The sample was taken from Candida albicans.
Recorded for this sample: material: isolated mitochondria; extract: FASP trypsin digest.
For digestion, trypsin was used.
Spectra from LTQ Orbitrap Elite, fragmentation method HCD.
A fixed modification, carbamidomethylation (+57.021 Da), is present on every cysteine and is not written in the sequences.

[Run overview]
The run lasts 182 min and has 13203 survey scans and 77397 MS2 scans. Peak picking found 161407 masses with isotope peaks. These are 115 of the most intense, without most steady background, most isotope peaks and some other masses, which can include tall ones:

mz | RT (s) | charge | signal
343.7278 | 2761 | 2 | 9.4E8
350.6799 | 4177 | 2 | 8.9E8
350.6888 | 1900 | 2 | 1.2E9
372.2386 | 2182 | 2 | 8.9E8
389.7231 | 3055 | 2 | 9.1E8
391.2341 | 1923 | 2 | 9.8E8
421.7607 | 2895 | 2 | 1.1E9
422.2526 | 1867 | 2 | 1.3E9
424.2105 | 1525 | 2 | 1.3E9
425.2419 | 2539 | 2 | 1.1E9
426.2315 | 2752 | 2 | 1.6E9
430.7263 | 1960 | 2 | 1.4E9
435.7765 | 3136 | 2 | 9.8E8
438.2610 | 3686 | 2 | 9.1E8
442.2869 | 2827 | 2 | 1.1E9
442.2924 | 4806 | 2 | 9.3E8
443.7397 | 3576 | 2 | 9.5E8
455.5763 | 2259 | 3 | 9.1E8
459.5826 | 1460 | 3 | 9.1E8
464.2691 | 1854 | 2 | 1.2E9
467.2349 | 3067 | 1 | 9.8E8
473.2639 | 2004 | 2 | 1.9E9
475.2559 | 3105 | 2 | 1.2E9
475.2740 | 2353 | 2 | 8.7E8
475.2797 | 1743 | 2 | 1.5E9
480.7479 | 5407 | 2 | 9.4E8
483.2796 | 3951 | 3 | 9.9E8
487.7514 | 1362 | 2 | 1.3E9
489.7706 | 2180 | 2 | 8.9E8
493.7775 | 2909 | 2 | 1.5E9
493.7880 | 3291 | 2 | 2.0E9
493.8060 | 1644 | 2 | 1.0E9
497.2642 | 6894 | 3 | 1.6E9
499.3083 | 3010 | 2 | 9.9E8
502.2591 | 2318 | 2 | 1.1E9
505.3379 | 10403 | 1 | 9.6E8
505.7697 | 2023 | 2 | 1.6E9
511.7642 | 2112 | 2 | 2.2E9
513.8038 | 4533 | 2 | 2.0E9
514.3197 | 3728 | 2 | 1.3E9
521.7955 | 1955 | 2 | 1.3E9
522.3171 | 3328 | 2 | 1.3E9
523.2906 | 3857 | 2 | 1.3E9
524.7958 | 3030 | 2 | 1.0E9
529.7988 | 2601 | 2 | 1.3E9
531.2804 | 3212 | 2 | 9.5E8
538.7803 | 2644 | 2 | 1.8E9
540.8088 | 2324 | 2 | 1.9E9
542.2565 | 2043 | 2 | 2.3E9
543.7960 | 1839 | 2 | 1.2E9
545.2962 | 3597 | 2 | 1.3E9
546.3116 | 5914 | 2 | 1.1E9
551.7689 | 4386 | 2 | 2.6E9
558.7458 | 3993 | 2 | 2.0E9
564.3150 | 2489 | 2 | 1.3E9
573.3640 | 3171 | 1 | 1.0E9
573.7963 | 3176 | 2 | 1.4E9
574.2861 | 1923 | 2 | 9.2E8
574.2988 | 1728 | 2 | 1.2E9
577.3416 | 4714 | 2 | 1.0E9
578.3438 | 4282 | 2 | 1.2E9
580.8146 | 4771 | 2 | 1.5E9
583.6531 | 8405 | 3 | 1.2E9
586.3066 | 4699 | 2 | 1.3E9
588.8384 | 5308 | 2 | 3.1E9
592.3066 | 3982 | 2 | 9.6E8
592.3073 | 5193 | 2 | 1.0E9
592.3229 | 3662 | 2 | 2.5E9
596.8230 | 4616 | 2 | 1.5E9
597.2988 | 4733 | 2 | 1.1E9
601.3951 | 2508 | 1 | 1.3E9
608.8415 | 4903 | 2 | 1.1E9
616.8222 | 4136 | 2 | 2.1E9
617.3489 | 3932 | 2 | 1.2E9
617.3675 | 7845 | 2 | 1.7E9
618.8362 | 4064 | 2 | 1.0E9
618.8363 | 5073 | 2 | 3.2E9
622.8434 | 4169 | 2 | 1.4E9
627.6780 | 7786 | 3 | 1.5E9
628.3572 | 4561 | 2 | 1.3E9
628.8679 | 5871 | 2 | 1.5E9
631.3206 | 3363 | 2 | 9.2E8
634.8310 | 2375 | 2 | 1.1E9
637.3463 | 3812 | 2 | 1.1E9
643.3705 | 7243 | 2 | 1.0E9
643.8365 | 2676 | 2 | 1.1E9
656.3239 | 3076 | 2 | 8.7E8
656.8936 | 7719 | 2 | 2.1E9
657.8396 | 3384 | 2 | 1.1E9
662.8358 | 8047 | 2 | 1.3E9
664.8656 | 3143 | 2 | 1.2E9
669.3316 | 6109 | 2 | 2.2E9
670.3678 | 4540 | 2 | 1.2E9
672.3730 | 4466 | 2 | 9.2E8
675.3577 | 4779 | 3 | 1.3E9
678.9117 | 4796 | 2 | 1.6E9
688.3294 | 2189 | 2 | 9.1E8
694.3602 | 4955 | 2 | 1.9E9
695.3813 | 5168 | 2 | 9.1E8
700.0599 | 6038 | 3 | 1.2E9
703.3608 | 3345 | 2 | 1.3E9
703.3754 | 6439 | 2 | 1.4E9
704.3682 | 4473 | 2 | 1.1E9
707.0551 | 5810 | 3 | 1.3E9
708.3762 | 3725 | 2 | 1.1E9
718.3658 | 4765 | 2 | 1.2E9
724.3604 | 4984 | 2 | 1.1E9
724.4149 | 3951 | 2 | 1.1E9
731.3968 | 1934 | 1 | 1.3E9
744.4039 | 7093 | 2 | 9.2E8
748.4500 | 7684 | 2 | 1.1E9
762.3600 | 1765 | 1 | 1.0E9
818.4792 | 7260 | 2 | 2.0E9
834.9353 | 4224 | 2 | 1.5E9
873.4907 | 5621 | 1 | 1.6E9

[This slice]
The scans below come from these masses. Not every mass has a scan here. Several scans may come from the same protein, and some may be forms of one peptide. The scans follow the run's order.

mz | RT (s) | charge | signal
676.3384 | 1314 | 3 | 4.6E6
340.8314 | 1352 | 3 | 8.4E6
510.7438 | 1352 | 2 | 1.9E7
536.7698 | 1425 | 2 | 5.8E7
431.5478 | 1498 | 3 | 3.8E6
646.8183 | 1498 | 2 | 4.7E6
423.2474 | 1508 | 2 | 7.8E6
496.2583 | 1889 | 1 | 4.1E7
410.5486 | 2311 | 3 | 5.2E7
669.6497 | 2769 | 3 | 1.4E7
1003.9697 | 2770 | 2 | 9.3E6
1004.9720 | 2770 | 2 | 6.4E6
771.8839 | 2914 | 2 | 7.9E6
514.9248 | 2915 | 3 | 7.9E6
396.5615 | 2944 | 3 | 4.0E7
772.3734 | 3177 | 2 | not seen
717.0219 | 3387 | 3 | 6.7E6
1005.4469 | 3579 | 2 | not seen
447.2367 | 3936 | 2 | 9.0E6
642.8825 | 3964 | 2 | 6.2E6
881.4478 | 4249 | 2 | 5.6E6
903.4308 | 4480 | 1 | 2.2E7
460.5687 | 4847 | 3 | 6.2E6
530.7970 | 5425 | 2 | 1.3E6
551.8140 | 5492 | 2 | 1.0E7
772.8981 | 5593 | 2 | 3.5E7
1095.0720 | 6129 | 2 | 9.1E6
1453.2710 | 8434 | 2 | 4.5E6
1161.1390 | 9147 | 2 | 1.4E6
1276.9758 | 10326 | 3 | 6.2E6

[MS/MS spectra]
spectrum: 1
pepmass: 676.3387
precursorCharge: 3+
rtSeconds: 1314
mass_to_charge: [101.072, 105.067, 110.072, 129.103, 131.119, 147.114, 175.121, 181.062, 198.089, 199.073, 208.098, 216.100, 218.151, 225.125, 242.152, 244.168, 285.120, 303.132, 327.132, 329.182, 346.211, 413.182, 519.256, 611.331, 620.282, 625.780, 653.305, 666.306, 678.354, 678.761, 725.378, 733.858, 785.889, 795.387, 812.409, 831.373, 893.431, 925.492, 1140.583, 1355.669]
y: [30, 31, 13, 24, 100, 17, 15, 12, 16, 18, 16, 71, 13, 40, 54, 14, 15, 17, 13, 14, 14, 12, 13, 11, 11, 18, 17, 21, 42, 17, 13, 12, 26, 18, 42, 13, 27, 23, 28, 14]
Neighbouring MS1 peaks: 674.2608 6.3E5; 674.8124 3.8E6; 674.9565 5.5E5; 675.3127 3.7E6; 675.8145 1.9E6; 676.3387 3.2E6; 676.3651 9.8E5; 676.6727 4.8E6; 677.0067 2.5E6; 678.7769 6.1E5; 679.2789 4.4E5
Likeliest peptide: LQSQSQSQSQLSNHQQAK
Posterior probability: 0.99
Next best: none
Source protein: Eisosome protein SEG1 (FOB64_001284, A0A8H6C183)
Fragment matches: 101.07: imm Q, 110.07: imm H, 129.10: y1-H2O+, 147.11: y1+, 198.09: QS-H2O internal, 216.10: QS internal, 218.15: y2+, 225.13: b2-NH3+, 242.15: b2+, 285.12: SQS-H2O internal, 303.13: SQS internal, 329.18: b3+, 346.21: y3+, 611.33: y5+, 725.38: y6+, 733.86: y13-NH3++, 785.89: y14++, 795.39: y7-NH3+, 812.41: y7+, 893.43: y16++, 925.49: y8+, 1140.58: y10+, 1355.67: y12+

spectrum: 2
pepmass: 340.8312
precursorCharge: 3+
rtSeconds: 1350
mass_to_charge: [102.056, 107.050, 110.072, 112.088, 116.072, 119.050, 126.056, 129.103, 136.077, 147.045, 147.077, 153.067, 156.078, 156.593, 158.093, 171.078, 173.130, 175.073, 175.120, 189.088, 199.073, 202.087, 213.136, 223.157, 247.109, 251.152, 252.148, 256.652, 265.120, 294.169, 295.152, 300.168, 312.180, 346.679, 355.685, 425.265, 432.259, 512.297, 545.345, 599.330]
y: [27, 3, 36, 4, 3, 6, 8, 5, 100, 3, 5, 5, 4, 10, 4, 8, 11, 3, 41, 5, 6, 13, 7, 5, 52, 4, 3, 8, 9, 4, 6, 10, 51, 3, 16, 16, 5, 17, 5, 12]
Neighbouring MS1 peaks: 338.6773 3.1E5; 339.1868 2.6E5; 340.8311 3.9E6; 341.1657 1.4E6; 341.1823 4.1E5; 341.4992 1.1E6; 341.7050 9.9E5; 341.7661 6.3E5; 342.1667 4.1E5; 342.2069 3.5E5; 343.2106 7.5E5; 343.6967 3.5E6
Likeliest peptide: EYESSIHR
Posterior probability: 0.99
Next best: none
Source protein: serine--tRNA ligase (CAALFM_C600390WA, Q59RK3)
Fragment matches: 102.06: a1+, 110.07: imm H, 112.09: imm R-NH3, 136.08: imm Y, 147.08: SS-CO internal, 156.59: y2++, 158.09: y1-NH3+, 175.07: SS internal, 175.12: y1+, 213.14: y3++, 223.16: IH-CO internal, 251.15: IH internal, 256.65: y4++, 265.12: a2+, 294.17: y2-H2O+, 295.15: y2-NH3+, 300.17: y5++, 312.18: y2+, 355.69: y6-H2O++, 425.27: y3+, 512.30: y4+, 599.33: y5+

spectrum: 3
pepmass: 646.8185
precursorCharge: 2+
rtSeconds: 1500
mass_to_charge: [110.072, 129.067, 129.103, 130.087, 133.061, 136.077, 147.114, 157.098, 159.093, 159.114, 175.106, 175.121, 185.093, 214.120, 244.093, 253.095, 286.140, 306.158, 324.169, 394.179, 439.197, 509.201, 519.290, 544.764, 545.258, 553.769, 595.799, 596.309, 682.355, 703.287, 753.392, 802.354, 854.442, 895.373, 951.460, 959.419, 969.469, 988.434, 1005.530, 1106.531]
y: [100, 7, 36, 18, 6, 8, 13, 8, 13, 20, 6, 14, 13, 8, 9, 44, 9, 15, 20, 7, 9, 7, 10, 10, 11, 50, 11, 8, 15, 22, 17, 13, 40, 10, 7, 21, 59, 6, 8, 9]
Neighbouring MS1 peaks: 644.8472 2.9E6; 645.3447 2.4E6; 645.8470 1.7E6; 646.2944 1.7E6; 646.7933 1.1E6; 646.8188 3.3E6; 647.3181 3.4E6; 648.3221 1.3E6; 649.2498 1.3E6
Likeliest peptide: SVHDTAYTGVSR
Posterior probability: 0.99
Next best: none
Source protein: Eisosome protein SEG1 (FOB64_001284, A0A8H6C183)
Fragment matches: 110.07: imm H, 129.10: GV-CO internal, 136.08: imm Y, 157.10: GV internal, 159.11: a2+, 175.12: y1+, 253.10: HD internal, 306.16: b3-H2O+, 324.17: b3+, 439.20: b4+, 519.29: y5+, 544.76: y10-H2O++, 545.26: y10-NH3++, 553.77: y10++, 682.36: y6+, 753.39: y7+, 854.44: y8+, 951.46: y9-H2O+, 969.47: y9+, 1106.53: y10+
Another precursor seems to contribute: TTTWVGHDCSK, 2+, precursor 646.29. Ions: 147.11: y1+, 394.18: y3+, 703.29: y6+, 802.35: y7+, 988.43: y8+

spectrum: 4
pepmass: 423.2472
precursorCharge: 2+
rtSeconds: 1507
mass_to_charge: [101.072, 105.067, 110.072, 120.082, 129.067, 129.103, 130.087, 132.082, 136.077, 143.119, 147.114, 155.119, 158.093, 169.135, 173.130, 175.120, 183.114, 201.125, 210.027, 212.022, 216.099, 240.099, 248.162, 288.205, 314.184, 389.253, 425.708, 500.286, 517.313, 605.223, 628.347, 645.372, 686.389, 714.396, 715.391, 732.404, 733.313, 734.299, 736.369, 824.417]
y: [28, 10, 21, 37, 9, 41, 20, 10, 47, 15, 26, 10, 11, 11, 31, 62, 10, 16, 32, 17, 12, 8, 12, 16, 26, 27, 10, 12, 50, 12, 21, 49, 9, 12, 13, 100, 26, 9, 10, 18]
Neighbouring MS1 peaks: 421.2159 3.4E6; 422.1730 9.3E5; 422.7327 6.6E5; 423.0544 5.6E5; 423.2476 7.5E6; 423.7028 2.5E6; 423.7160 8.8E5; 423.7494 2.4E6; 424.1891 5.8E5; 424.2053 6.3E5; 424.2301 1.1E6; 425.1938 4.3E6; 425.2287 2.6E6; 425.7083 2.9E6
Likeliest peptide: LSQQTLR
Posterior probability: 0.99
Next best: none
Source protein: Eisosome protein SEG1 (FOB64_001284, A0A8H6C183)
Fragment matches: 101.07: imm Q, 158.09: y1-NH3+, 173.13: a2+, 175.12: y1+, 183.11: b2-H2O+, 201.13: b2+, 216.10: SQ internal, 288.21: y2+, 314.18: y5-H2O++, 389.25: y3+, 500.29: y4-NH3+, 517.31: y4+, 628.35: y5-NH3+, 645.37: y5+, 714.40: y6-H2O+, 732.40: y6+

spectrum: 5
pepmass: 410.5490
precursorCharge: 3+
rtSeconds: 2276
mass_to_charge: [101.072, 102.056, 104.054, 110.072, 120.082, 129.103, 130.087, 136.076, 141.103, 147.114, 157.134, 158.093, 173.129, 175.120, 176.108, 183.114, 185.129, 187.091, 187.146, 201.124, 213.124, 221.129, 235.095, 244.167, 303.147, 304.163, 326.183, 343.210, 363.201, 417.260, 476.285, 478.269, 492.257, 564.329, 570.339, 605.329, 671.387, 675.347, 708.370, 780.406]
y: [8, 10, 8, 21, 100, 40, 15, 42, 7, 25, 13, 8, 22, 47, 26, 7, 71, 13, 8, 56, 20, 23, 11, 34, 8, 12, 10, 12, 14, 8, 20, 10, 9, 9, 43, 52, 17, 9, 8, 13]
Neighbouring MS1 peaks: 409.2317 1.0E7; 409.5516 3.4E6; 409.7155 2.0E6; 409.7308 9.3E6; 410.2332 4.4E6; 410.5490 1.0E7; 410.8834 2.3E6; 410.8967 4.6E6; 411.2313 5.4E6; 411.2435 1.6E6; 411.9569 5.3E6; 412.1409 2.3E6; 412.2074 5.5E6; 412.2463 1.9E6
Likeliest peptide: unknown

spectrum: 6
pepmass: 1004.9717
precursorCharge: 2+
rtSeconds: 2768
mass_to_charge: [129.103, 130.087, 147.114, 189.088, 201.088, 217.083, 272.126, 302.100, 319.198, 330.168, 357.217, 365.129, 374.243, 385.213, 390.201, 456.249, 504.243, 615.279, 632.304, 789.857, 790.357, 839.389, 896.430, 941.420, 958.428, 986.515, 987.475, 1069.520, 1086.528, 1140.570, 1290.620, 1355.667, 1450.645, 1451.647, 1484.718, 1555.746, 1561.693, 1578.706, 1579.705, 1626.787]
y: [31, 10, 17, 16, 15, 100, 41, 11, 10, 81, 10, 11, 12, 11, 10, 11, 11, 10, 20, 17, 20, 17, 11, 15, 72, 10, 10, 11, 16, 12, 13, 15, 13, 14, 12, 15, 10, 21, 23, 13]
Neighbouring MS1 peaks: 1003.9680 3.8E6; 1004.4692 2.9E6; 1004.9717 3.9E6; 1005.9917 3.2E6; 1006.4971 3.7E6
Likeliest peptide: SEIVGACGFKPNDQNNEK as its M+2 isotope
Posterior probability: 0.99
Next best: none
Source protein: serine--tRNA ligase (CAALFM_C600390WA, Q59RK3)
Fragment matches: 129.10: y1-H2O+, 130.09: y1-NH3+, 147.11: y1+, 189.09: a2+, 217.08: b2+, 330.17: b3+, 365.13: CGF internal, 390.20: y3+, 504.24: y4+, 615.28: y5-NH3+, 632.30: y5+, 789.86: y14++, 790.36: y14++ isotope, 839.39: y15++, 958.43: y8+, 1086.53: y9+, 1290.62: y11+, 1450.65: y12+, 1451.65: y12+ isotope, 1561.69: y14-NH3+, 1578.71: y14+, 1579.71: y14+ isotope

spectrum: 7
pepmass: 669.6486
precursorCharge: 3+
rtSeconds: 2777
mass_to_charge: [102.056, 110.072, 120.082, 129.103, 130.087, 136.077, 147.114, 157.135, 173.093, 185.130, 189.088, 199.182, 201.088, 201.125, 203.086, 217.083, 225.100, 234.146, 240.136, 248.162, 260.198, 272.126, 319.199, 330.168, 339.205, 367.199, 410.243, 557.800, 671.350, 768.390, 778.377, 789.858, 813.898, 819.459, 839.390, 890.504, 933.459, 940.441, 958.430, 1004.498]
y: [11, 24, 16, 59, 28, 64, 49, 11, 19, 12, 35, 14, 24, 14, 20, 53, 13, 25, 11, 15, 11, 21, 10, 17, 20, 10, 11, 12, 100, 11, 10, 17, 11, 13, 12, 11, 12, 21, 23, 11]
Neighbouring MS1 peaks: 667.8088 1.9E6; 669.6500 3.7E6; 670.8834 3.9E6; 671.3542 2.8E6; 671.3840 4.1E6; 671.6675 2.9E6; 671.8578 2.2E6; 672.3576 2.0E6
Likeliest peptide: SEIVGACGFKPNDQNNEK
Posterior probability: 0.90
Next best: none
Source protein: serine--tRNA ligase (CAALFM_C600390WA, Q59RK3)
Fragment matches: 102.06: imm E, 120.08: imm F, 129.10: y1-H2O+, 130.09: y1-NH3+, 147.11: y1+, 189.09: a2+, 217.08: b2+, 330.17: b3+, 789.86: y14++, 839.39: y15++, 958.43: y8+

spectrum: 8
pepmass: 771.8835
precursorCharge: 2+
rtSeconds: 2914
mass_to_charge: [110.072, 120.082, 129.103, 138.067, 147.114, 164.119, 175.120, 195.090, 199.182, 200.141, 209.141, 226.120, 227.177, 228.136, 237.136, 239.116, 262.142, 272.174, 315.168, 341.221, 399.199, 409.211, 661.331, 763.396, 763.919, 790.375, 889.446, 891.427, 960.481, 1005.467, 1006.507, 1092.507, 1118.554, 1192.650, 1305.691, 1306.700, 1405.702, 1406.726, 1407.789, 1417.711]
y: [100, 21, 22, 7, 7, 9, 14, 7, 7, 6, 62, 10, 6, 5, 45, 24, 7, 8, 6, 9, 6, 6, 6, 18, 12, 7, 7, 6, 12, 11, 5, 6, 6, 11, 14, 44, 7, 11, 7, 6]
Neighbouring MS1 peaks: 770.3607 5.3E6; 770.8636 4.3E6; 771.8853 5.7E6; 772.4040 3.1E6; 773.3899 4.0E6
Likeliest peptide: HVSTLNGTCMAVPR
Posterior probability: 0.99
Next best: none
Source protein: serine--tRNA ligase (CAALFM_C600390WA, Q59RK3)
Fragment matches: 110.07: imm H, 175.12: y1+, 200.14: LN-CO internal, 209.14: a2+, 228.14: LN internal, 237.14: b2+, 272.17: y2+, 891.43: y8+, 1005.47: y9+, 1118.55: y10+, 1405.70: y13+

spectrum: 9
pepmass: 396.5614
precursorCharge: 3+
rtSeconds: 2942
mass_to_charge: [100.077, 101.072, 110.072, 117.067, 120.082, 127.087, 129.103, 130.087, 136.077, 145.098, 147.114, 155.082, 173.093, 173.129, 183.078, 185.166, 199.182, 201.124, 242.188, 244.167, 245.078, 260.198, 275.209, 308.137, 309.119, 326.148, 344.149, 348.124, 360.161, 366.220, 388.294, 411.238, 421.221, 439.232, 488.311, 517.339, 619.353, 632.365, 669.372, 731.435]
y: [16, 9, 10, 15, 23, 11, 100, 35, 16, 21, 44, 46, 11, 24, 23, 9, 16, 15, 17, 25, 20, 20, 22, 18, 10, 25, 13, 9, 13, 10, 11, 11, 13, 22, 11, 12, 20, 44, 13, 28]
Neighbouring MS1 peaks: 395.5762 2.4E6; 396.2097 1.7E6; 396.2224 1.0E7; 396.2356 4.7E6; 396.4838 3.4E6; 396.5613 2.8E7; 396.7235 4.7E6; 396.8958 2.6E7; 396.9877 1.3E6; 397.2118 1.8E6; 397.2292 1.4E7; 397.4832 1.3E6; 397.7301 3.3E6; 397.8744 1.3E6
Likeliest peptide: VDELDDKLLK
Posterior probability: 0.35
Next best: TDVGAENKLLK (0.25)
Source protein: Eisosome protein SEG1 (FOB64_001284, A0A8H6C183), if the peptide is right
Fragment matches (first sequence): 129.10: y1-H2O+, 130.09: y1-NH3+, 147.11: y1+, 242.19: y2-H2O+, 260.20: y2+, 344.15: b3+, 366.22: y6++, 731.44: y6+

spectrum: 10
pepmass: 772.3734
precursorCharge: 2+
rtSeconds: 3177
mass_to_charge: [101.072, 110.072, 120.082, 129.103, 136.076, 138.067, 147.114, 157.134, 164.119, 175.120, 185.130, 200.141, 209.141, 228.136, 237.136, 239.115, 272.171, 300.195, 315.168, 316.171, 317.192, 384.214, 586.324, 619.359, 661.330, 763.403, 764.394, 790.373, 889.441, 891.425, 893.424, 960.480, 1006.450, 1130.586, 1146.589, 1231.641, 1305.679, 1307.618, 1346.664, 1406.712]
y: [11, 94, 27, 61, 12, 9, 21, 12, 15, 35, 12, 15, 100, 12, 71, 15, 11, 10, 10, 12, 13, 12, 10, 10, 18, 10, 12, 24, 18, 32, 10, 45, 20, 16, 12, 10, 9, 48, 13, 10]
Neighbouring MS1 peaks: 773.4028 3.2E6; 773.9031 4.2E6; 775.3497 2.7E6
Relative to scan 8, this peptide measures about 0.98 Da heavier. Shared peaks include that scan's b2+, y1+, y2+ and y8+. Moved by the same mass: that scan's y9+ to 1006.45.
Likeliest peptide: HVSTLN(+0.98)GTCMAVPR
Posterior probability: 0.80
Next best: none
Source protein: serine--tRNA ligase (CAALFM_C600390WA, Q59RK3), if the peptide is right
Fragment matches: 110.07: imm H, 175.12: y1+, 209.14: a2+, 237.14: b2+, 272.17: y2+, 891.43: y8+, 1006.45: y9+, 1307.62: y12+

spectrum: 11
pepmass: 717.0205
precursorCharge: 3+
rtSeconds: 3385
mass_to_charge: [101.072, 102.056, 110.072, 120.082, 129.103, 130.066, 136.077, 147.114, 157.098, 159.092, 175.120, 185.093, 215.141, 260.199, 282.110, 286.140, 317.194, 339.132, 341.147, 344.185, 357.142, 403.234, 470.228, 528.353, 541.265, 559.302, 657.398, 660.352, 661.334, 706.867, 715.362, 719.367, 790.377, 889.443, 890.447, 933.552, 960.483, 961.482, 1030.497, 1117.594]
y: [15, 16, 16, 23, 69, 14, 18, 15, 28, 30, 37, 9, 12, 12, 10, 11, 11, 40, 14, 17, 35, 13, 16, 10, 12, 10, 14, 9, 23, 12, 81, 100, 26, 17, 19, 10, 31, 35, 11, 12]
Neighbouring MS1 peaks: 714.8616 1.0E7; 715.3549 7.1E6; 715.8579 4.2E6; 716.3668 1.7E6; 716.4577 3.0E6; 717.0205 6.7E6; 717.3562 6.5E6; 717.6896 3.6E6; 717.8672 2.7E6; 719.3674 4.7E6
Likeliest peptide: unidentified

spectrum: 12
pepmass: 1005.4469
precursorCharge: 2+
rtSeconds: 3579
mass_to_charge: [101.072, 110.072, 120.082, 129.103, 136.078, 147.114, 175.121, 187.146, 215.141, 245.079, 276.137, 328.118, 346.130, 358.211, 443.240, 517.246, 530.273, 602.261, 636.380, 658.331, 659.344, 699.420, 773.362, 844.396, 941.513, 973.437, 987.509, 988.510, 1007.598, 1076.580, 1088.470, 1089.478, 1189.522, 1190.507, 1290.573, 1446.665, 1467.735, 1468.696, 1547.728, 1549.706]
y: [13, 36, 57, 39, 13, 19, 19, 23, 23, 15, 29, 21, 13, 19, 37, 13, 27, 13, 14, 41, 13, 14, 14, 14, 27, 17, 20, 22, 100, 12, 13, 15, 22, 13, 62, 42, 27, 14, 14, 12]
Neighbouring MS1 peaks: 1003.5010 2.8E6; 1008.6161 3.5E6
Likeliest peptide: AGFADTGVTTDEADGASPNGR as its M+1 isotope
Posterior probability: 0.99
Next best: none
Source protein: Eisosome protein SEG1 (FOB64_001284, A0A8H6C183)
Fragment matches: 101.07: a2+, 120.08: imm F, 175.12: y1+, 245.08: DE internal, 276.14: b3+, 328.12: TDE-H2O internal, 346.13: TDE internal, 443.24: y4+, 530.27: y5+, 602.26: b7-H2O+, 658.33: y7+, 773.36: y8+, 844.40: y9+, 973.44: y10+, 1088.47: y11+, 1089.48: y11+ isotope, 1189.52: y12+, 1290.57: y13+, 1446.67: y15+, 1547.73: y16+

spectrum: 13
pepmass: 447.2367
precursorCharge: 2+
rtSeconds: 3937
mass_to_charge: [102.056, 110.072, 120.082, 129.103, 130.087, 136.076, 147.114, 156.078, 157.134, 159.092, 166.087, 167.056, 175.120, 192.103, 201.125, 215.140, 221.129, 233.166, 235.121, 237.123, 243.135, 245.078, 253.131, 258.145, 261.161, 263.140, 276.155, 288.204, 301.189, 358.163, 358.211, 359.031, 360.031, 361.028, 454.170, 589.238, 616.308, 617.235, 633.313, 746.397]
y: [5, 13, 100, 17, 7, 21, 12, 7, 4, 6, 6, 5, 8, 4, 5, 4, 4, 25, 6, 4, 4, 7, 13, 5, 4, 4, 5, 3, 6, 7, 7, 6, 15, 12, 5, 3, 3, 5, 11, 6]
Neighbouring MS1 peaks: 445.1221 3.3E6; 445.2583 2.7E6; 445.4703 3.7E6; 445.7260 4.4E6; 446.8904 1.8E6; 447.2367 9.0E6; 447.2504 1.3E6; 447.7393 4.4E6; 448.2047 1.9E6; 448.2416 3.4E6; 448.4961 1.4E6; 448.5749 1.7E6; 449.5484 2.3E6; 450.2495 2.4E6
Likeliest peptide: FLDELEK
Posterior probability: 0.99
Next best: none
Source protein: mRNA-capping enzyme subunit beta (CET1, O93803)
Fragment matches: 102.06: imm E, 120.08: imm F, 129.10: y1-H2O+, 130.09: y1-NH3+, 147.11: y1+, 215.14: EL-CO internal, 233.17: a2+, 243.14: EL internal, 245.08: DE internal, 258.15: y2-H2O+, 261.16: b2+, 276.16: y2+, 358.16: LDE internal, 633.31: y5+, 746.40: y6+

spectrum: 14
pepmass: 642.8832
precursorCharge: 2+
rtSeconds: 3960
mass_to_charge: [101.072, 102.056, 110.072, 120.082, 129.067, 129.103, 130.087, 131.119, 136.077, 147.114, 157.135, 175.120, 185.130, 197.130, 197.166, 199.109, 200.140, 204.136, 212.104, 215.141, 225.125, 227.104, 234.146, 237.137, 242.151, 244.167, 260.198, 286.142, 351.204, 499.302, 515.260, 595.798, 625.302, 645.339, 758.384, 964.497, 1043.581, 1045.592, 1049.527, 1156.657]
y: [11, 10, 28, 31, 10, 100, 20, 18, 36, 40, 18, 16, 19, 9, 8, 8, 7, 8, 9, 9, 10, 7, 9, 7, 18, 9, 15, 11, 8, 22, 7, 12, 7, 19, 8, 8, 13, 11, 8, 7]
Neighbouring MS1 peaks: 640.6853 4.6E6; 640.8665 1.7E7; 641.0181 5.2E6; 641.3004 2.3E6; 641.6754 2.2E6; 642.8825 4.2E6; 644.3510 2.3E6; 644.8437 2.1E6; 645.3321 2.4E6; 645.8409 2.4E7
Likeliest peptide: KIDELQANLLK
Posterior probability: 0.90
Next best: none
Source protein: Chromatin structure-remodeling complex protein RSC8 (RSC8, A0A1D8PFW3)
Fragment matches: 101.07: imm Q, 102.06: imm E, 129.10: y1-H2O+, 130.09: y1-NH3+, 147.11: y1+, 260.20: y2+, 1043.58: y9+, 1156.66: y10+

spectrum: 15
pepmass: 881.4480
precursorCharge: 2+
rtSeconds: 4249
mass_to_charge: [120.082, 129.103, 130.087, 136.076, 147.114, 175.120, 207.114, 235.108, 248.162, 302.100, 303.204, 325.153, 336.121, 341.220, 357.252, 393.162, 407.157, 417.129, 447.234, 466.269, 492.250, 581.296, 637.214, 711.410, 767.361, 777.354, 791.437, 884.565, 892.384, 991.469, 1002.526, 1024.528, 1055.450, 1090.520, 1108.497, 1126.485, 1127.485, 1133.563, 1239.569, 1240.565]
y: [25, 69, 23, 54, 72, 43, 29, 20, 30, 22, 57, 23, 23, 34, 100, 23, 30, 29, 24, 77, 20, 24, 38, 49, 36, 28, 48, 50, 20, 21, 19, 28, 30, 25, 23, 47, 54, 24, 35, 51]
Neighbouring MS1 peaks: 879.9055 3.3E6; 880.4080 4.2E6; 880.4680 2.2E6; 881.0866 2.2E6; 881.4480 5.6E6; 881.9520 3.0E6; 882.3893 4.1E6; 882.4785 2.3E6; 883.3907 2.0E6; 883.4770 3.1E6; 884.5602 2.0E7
Likeliest peptide: LSNSNLNNNPDFALTK
Posterior probability: 0.90
Next best: none
Source protein: Eisosome protein SEG1 (FOB64_001284, A0A8H6C183)
Fragment matches: 120.08: imm F, 129.10: y1-H2O+, 130.09: y1-NH3+, 147.11: y1+, 248.16: y2+, 791.44: y7+, 1133.56: y10+

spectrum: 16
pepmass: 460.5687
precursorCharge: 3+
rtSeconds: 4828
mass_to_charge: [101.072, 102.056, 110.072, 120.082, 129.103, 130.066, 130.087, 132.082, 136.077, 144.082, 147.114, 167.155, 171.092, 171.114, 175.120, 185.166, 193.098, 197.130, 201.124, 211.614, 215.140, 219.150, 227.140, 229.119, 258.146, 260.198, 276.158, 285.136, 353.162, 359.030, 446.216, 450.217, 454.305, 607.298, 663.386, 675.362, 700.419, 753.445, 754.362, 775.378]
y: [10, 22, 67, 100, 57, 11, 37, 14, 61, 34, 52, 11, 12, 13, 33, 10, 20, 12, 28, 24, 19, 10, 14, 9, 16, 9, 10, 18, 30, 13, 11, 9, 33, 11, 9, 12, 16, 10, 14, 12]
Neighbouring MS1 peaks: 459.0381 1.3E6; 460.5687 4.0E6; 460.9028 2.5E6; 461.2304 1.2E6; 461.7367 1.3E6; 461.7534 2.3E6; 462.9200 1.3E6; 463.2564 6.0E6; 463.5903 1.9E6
Likeliest peptide: VELFHFTTEEK
Posterior probability: 0.98
Next best: none
Source protein: serine--tRNA ligase (CAALFM_C600390WA, Q59RK3)
Fragment matches: 102.06: imm E, 110.07: imm H, 120.08: imm F, 129.10: y1-H2O+, 130.07: y2-NH3++, 130.09: y1-NH3+, 147.11: y1+, 201.12: a2+, 229.12: b2+, 258.15: y2-H2O+, 276.16: y2+, 446.22: y7++, 607.30: y5+, 754.36: y6+

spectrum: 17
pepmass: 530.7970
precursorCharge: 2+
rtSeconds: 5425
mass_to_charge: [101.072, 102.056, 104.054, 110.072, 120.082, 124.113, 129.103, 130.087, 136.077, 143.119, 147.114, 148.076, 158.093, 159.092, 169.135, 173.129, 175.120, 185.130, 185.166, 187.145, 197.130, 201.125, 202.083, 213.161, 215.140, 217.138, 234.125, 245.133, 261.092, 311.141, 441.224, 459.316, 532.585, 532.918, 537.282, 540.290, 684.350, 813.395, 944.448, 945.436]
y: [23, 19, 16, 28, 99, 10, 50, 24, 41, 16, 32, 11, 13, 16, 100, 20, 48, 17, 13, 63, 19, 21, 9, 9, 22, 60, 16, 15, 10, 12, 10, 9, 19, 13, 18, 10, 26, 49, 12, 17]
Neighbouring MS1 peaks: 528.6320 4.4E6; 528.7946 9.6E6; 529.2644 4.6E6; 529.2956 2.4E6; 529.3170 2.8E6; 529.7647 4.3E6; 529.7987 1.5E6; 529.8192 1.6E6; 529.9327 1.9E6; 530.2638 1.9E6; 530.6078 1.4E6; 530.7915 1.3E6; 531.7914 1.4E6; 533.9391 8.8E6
Likeliest peptide: none found

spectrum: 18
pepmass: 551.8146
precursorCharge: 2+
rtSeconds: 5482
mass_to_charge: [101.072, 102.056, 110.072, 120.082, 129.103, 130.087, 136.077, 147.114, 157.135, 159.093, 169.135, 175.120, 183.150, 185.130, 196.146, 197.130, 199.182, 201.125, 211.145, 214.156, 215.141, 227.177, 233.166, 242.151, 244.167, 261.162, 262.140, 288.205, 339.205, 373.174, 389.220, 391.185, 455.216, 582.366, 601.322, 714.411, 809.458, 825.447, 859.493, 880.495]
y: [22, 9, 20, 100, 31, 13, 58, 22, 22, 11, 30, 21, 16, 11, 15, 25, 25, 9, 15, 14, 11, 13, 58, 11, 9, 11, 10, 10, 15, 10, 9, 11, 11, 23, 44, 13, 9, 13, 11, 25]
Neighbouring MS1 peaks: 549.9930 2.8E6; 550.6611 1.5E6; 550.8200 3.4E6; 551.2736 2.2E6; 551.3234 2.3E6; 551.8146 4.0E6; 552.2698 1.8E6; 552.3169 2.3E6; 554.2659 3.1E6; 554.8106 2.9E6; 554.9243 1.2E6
Likeliest peptide: FIQLPIEDK
Posterior probability: 0.99
Next best: none
Source protein: Chromatin structure-remodeling complex protein RSC8 (RSC8, A0A1D8PFW3)
Fragment matches: 101.07: imm Q, 102.06: imm E, 120.08: imm F, 129.10: y1-H2O+, 130.09: y1-NH3+, 147.11: y1+, 233.17: a2+, 261.16: b2+, 262.14: y2+, 339.21: QLP internal, 373.17: y3-H2O+, 389.22: b3+, 391.19: y3+, 455.22: PIED internal, 601.32: y5+, 714.41: y6+, 825.45: y7-NH3+

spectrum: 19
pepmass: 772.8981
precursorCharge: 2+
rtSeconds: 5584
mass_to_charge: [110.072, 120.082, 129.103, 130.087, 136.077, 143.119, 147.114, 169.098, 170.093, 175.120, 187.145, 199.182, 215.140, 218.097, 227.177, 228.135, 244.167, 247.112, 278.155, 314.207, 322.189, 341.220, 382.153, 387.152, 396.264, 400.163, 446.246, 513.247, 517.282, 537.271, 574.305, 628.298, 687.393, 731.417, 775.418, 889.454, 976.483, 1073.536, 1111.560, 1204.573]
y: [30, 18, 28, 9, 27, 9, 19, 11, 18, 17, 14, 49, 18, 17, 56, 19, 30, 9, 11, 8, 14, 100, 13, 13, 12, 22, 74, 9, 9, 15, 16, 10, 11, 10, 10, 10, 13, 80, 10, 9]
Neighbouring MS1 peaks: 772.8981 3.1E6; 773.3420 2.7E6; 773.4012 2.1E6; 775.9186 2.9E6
Likeliest peptide: LLNMPSSDLGAPAMK
Posterior probability: 0.99
Next best: none
Source protein: serine--tRNA ligase (CAALFM_C600390WA, Q59RK3)
Fragment matches: 129.10: y1-H2O+, 130.09: y1-NH3+, 147.11: y1+, 169.10: AP internal, 199.18: a2+, 227.18: b2+, 228.14: LN internal, 278.16: y2+, 341.22: b3+, 387.15: PSSD internal, 446.25: y4+, 517.28: y5+, 537.27: y11++, 574.31: y6+, 687.39: y7+, 889.45: y9+, 976.48: y10+, 1073.54: y11+, 1204.57: y12+

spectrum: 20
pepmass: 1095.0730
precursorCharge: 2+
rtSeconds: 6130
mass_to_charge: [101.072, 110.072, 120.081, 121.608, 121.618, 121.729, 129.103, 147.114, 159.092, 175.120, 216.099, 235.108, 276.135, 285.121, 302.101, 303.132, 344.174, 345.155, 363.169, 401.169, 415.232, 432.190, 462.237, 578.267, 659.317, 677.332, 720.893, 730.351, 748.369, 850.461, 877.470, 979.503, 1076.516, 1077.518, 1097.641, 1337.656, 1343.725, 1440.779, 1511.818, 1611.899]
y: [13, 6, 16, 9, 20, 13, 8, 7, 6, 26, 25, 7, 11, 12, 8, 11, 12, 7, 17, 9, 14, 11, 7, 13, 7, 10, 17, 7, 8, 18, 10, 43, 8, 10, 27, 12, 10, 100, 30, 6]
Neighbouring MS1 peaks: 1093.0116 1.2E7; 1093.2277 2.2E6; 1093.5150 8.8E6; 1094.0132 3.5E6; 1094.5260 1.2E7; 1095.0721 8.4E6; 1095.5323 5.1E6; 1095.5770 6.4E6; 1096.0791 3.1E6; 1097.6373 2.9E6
Likeliest peptide: SQSFQVAPPAANISESGGSLLK as its M+1 isotope
Posterior probability: 0.90
Next best: none
Source protein: Eisosome protein SEG1 (FOB64_001284, A0A8H6C183)
Fragment matches: 101.07: imm Q, 120.08: imm F, 129.10: y1-H2O+, 147.11: y1+, 216.10: b2+, 235.11: SF internal, 276.14: FQ internal, 285.12: b3-H2O+, 303.13: b3+, 345.16: QSF-H2O internal, 363.17: QSF internal, 432.19: b4-H2O+, 462.24: SFQV internal, 578.27: b5+, 659.32: b6-H2O+, 677.33: b6+, 720.89: y15++, 730.35: b7-H2O+, 748.37: b7+, 877.47: y9+, 1343.73: y14+, 1440.78: y15+, 1511.82: y16+

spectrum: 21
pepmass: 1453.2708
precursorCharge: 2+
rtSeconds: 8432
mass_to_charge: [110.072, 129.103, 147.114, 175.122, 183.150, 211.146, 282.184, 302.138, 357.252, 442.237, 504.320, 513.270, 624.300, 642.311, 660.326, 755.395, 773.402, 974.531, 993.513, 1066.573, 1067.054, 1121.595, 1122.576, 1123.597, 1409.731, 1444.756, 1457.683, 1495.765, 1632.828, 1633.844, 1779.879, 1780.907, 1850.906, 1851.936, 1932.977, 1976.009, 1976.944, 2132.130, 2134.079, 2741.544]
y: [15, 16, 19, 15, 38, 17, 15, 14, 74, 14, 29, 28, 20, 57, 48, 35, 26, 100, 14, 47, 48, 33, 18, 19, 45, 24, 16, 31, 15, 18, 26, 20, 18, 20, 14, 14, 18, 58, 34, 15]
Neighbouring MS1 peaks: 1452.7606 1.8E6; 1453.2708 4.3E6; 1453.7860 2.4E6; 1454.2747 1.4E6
Likeliest peptide: SLTGTAEIPLAAFHSSTVFPSGTQFPIK as its M+1 isotope
Posterior probability: 0.90
Next best: none
Source protein: serine--tRNA ligase (CAALFM_C600390WA, Q59RK3)
Fragment matches: 110.07: imm H, 129.10: y1-H2O+, 147.11: y1+, 183.15: IP-CO internal, 211.15: IP internal, 282.18: PLA internal, 357.25: y3+, 442.24: b5-H2O+, 504.32: y4+, 513.27: b6-H2O+, 642.31: b7-H2O+, 660.33: b7+, 755.40: b8-H2O+, 773.40: b8+, 974.53: y9+, 1066.57: y20++, 1121.60: y10+, 1409.73: b14+, 1495.77: y14+, 1632.83: y15+, 1633.84: y15+ isotope, 1779.88: y16+, 2132.13: y20+

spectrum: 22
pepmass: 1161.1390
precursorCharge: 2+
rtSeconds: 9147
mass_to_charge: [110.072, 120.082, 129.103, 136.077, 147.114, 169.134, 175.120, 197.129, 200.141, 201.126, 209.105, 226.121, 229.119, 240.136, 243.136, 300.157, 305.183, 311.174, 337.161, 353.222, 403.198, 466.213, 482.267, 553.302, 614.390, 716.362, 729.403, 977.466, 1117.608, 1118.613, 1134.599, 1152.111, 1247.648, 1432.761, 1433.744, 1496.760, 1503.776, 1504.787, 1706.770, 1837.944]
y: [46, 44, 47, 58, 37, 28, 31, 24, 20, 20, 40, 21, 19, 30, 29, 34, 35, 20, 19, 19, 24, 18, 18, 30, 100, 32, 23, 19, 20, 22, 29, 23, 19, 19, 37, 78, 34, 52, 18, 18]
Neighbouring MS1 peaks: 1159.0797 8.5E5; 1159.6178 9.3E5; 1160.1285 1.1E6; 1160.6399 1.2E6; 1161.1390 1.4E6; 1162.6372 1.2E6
Likeliest peptide: HAQLEQTNLVNQVIELTLEK as its M+1 isotope
Posterior probability: 0.30
Next best: none
Source protein: Chromatin structure-remodeling complex protein RSC8 (RSC8, A0A1D8PFW3), if the peptide is right
Fragment matches: 110.07: imm H, 129.10: y1-H2O+, 147.11: y1+, 209.11: b2+, 337.16: b3+, 1134.60: b10+, 1152.11: prec-NH3++

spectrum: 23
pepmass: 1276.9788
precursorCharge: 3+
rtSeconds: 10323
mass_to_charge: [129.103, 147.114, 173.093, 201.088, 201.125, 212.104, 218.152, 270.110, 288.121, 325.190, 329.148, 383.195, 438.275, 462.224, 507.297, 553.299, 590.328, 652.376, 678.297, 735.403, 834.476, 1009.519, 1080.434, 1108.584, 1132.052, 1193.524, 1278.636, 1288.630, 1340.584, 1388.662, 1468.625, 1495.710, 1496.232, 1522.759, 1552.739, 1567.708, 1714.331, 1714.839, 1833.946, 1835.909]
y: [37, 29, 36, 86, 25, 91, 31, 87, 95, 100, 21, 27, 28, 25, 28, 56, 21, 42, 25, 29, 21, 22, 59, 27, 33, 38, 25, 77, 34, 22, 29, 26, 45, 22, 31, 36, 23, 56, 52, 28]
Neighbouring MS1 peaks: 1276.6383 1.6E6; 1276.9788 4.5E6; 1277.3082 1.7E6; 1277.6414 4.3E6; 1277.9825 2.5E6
Likeliest peptide: AESLPNLIDVTVPTDPLKEEVVQFINCQSEEDAK as its M+1 isotope
Posterior probability: 0.80
Next best: AESLPN(+0.98)LIDVTVPTDPLKEEVVQFINCQSEEDAK (0.10)
Source protein: serine--tRNA ligase (CAALFM_C600390WA, Q59RK3)
Fragment matches (first sequence): 129.10: y1-H2O+, 147.11: y1+, 173.09: a2+, 201.09: b2+, 201.13: y2-NH3+, 212.10: PN internal, 218.15: y2+, 270.11: b3-H2O+, 288.12: b3+, 325.19: LPN internal, 383.20: b4-H2O+, 438.28: LPNL internal, 462.22: y4+, 553.30: PNLID internal, 678.30: y6+, 1080.43: y9+, 1132.05: y19++, 1193.52: y10+, 1288.63: y22++, 1340.58: y11+, 1388.66: y24++, 1468.63: y12+, 1495.71: y26++, 1567.71: y13+, 1714.33: y30++, 1714.84: y30++ isotope

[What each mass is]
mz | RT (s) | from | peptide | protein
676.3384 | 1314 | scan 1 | LQSQSQSQSQLSNHQQAK | Eisosome protein SEG1 (A0A8H6C183)
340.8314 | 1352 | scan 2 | EYESSIHR | serine--tRNA ligase (Q59RK3)
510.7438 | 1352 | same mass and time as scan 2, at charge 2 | EYESSIHR | serine--tRNA ligase (Q59RK3)
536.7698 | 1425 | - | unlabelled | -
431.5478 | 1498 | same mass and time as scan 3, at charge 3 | SVHDTAYTGVSR | Eisosome protein SEG1 (A0A8H6C183)
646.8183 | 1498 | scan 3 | SVHDTAYTGVSR | Eisosome protein SEG1 (A0A8H6C183)
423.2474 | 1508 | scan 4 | LSQQTLR | Eisosome protein SEG1 (A0A8H6C183)
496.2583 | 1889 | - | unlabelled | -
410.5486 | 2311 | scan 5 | unlabelled | -
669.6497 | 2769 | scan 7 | SEIVGACGFKPNDQNNEK | serine--tRNA ligase (Q59RK3)
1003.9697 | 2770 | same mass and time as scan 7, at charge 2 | SEIVGACGFKPNDQNNEK | serine--tRNA ligase (Q59RK3)
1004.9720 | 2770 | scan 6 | SEIVGACGFKPNDQNNEK as its M+2 isotope | serine--tRNA ligase (Q59RK3)
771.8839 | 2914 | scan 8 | HVSTLNGTCMAVPR | serine--tRNA ligase (Q59RK3)
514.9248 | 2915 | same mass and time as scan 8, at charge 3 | HVSTLNGTCMAVPR | serine--tRNA ligase (Q59RK3)
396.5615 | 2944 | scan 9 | VDELDDKLLK (only a guess) | Eisosome protein SEG1 (A0A8H6C183), if the peptide is right
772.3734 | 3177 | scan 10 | HVSTLN(+0.98)GTCMAVPR (uncertain) | serine--tRNA ligase (Q59RK3), if the peptide is right
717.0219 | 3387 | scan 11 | unlabelled | -
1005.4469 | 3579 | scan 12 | AGFADTGVTTDEADGASPNGR as its M+1 isotope | Eisosome protein SEG1 (A0A8H6C183)
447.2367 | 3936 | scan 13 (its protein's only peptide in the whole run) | FLDELEK | CET1 (rests on one peptide)
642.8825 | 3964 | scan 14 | KIDELQANLLK | RSC8
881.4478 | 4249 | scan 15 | LSNSNLNNNPDFALTK | Eisosome protein SEG1 (A0A8H6C183)
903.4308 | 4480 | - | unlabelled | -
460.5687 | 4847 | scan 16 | VELFHFTTEEK | serine--tRNA ligase (Q59RK3)
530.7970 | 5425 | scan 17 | unlabelled | -
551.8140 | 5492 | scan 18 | FIQLPIEDK | RSC8
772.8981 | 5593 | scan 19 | LLNMPSSDLGAPAMK | serine--tRNA ligase (Q59RK3)
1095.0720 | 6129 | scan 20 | SQSFQVAPPAANISESGGSLLK as its M+1 isotope | Eisosome protein SEG1 (A0A8H6C183)
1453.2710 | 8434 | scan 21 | SLTGTAEIPLAAFHSSTVFPSGTQFPIK as its M+1 isotope | serine--tRNA ligase (Q59RK3)
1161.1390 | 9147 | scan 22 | HAQLEQTNLVNQVIELTLEK as its M+1 isotope (only a guess) | RSC8, if the peptide is right
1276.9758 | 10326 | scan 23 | AESLPNLIDVTVPTDPLKEEVVQFINCQSEEDAK as its M+1 isotope (uncertain) | serine--tRNA ligase (Q59RK3)

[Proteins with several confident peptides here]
- Scans 1, 3, 4, 12, 15 and 20: 6 peptides of Eisosome protein SEG1 (FOB64_001284, A0A8H6C183). These scans cover residues 9-20, 61-82, 412-432, 667-682, 716-722 and 856-873 of its 959 residues. Scan 9 may belong here too.
- Scans 2, 6, 7, 8, 16, 19, 21 and 23: 7 peptides of serine--tRNA ligase (CAALFM_C600390WA, Q59RK3). These scans cover residues 75-82, 163-196, 267-284, 295-322, 353-363, 388-402 and 447-460 of its 496 residues. Scan 10 may belong here too.
- Scans 14 and 18: 2 peptides of Chromatin structure-remodeling complex protein RSC8 (RSC8, A0A1D8PFW3). These scans cover residues 369-377 and 454-464 of its 561 residues. Scan 22 may belong here too.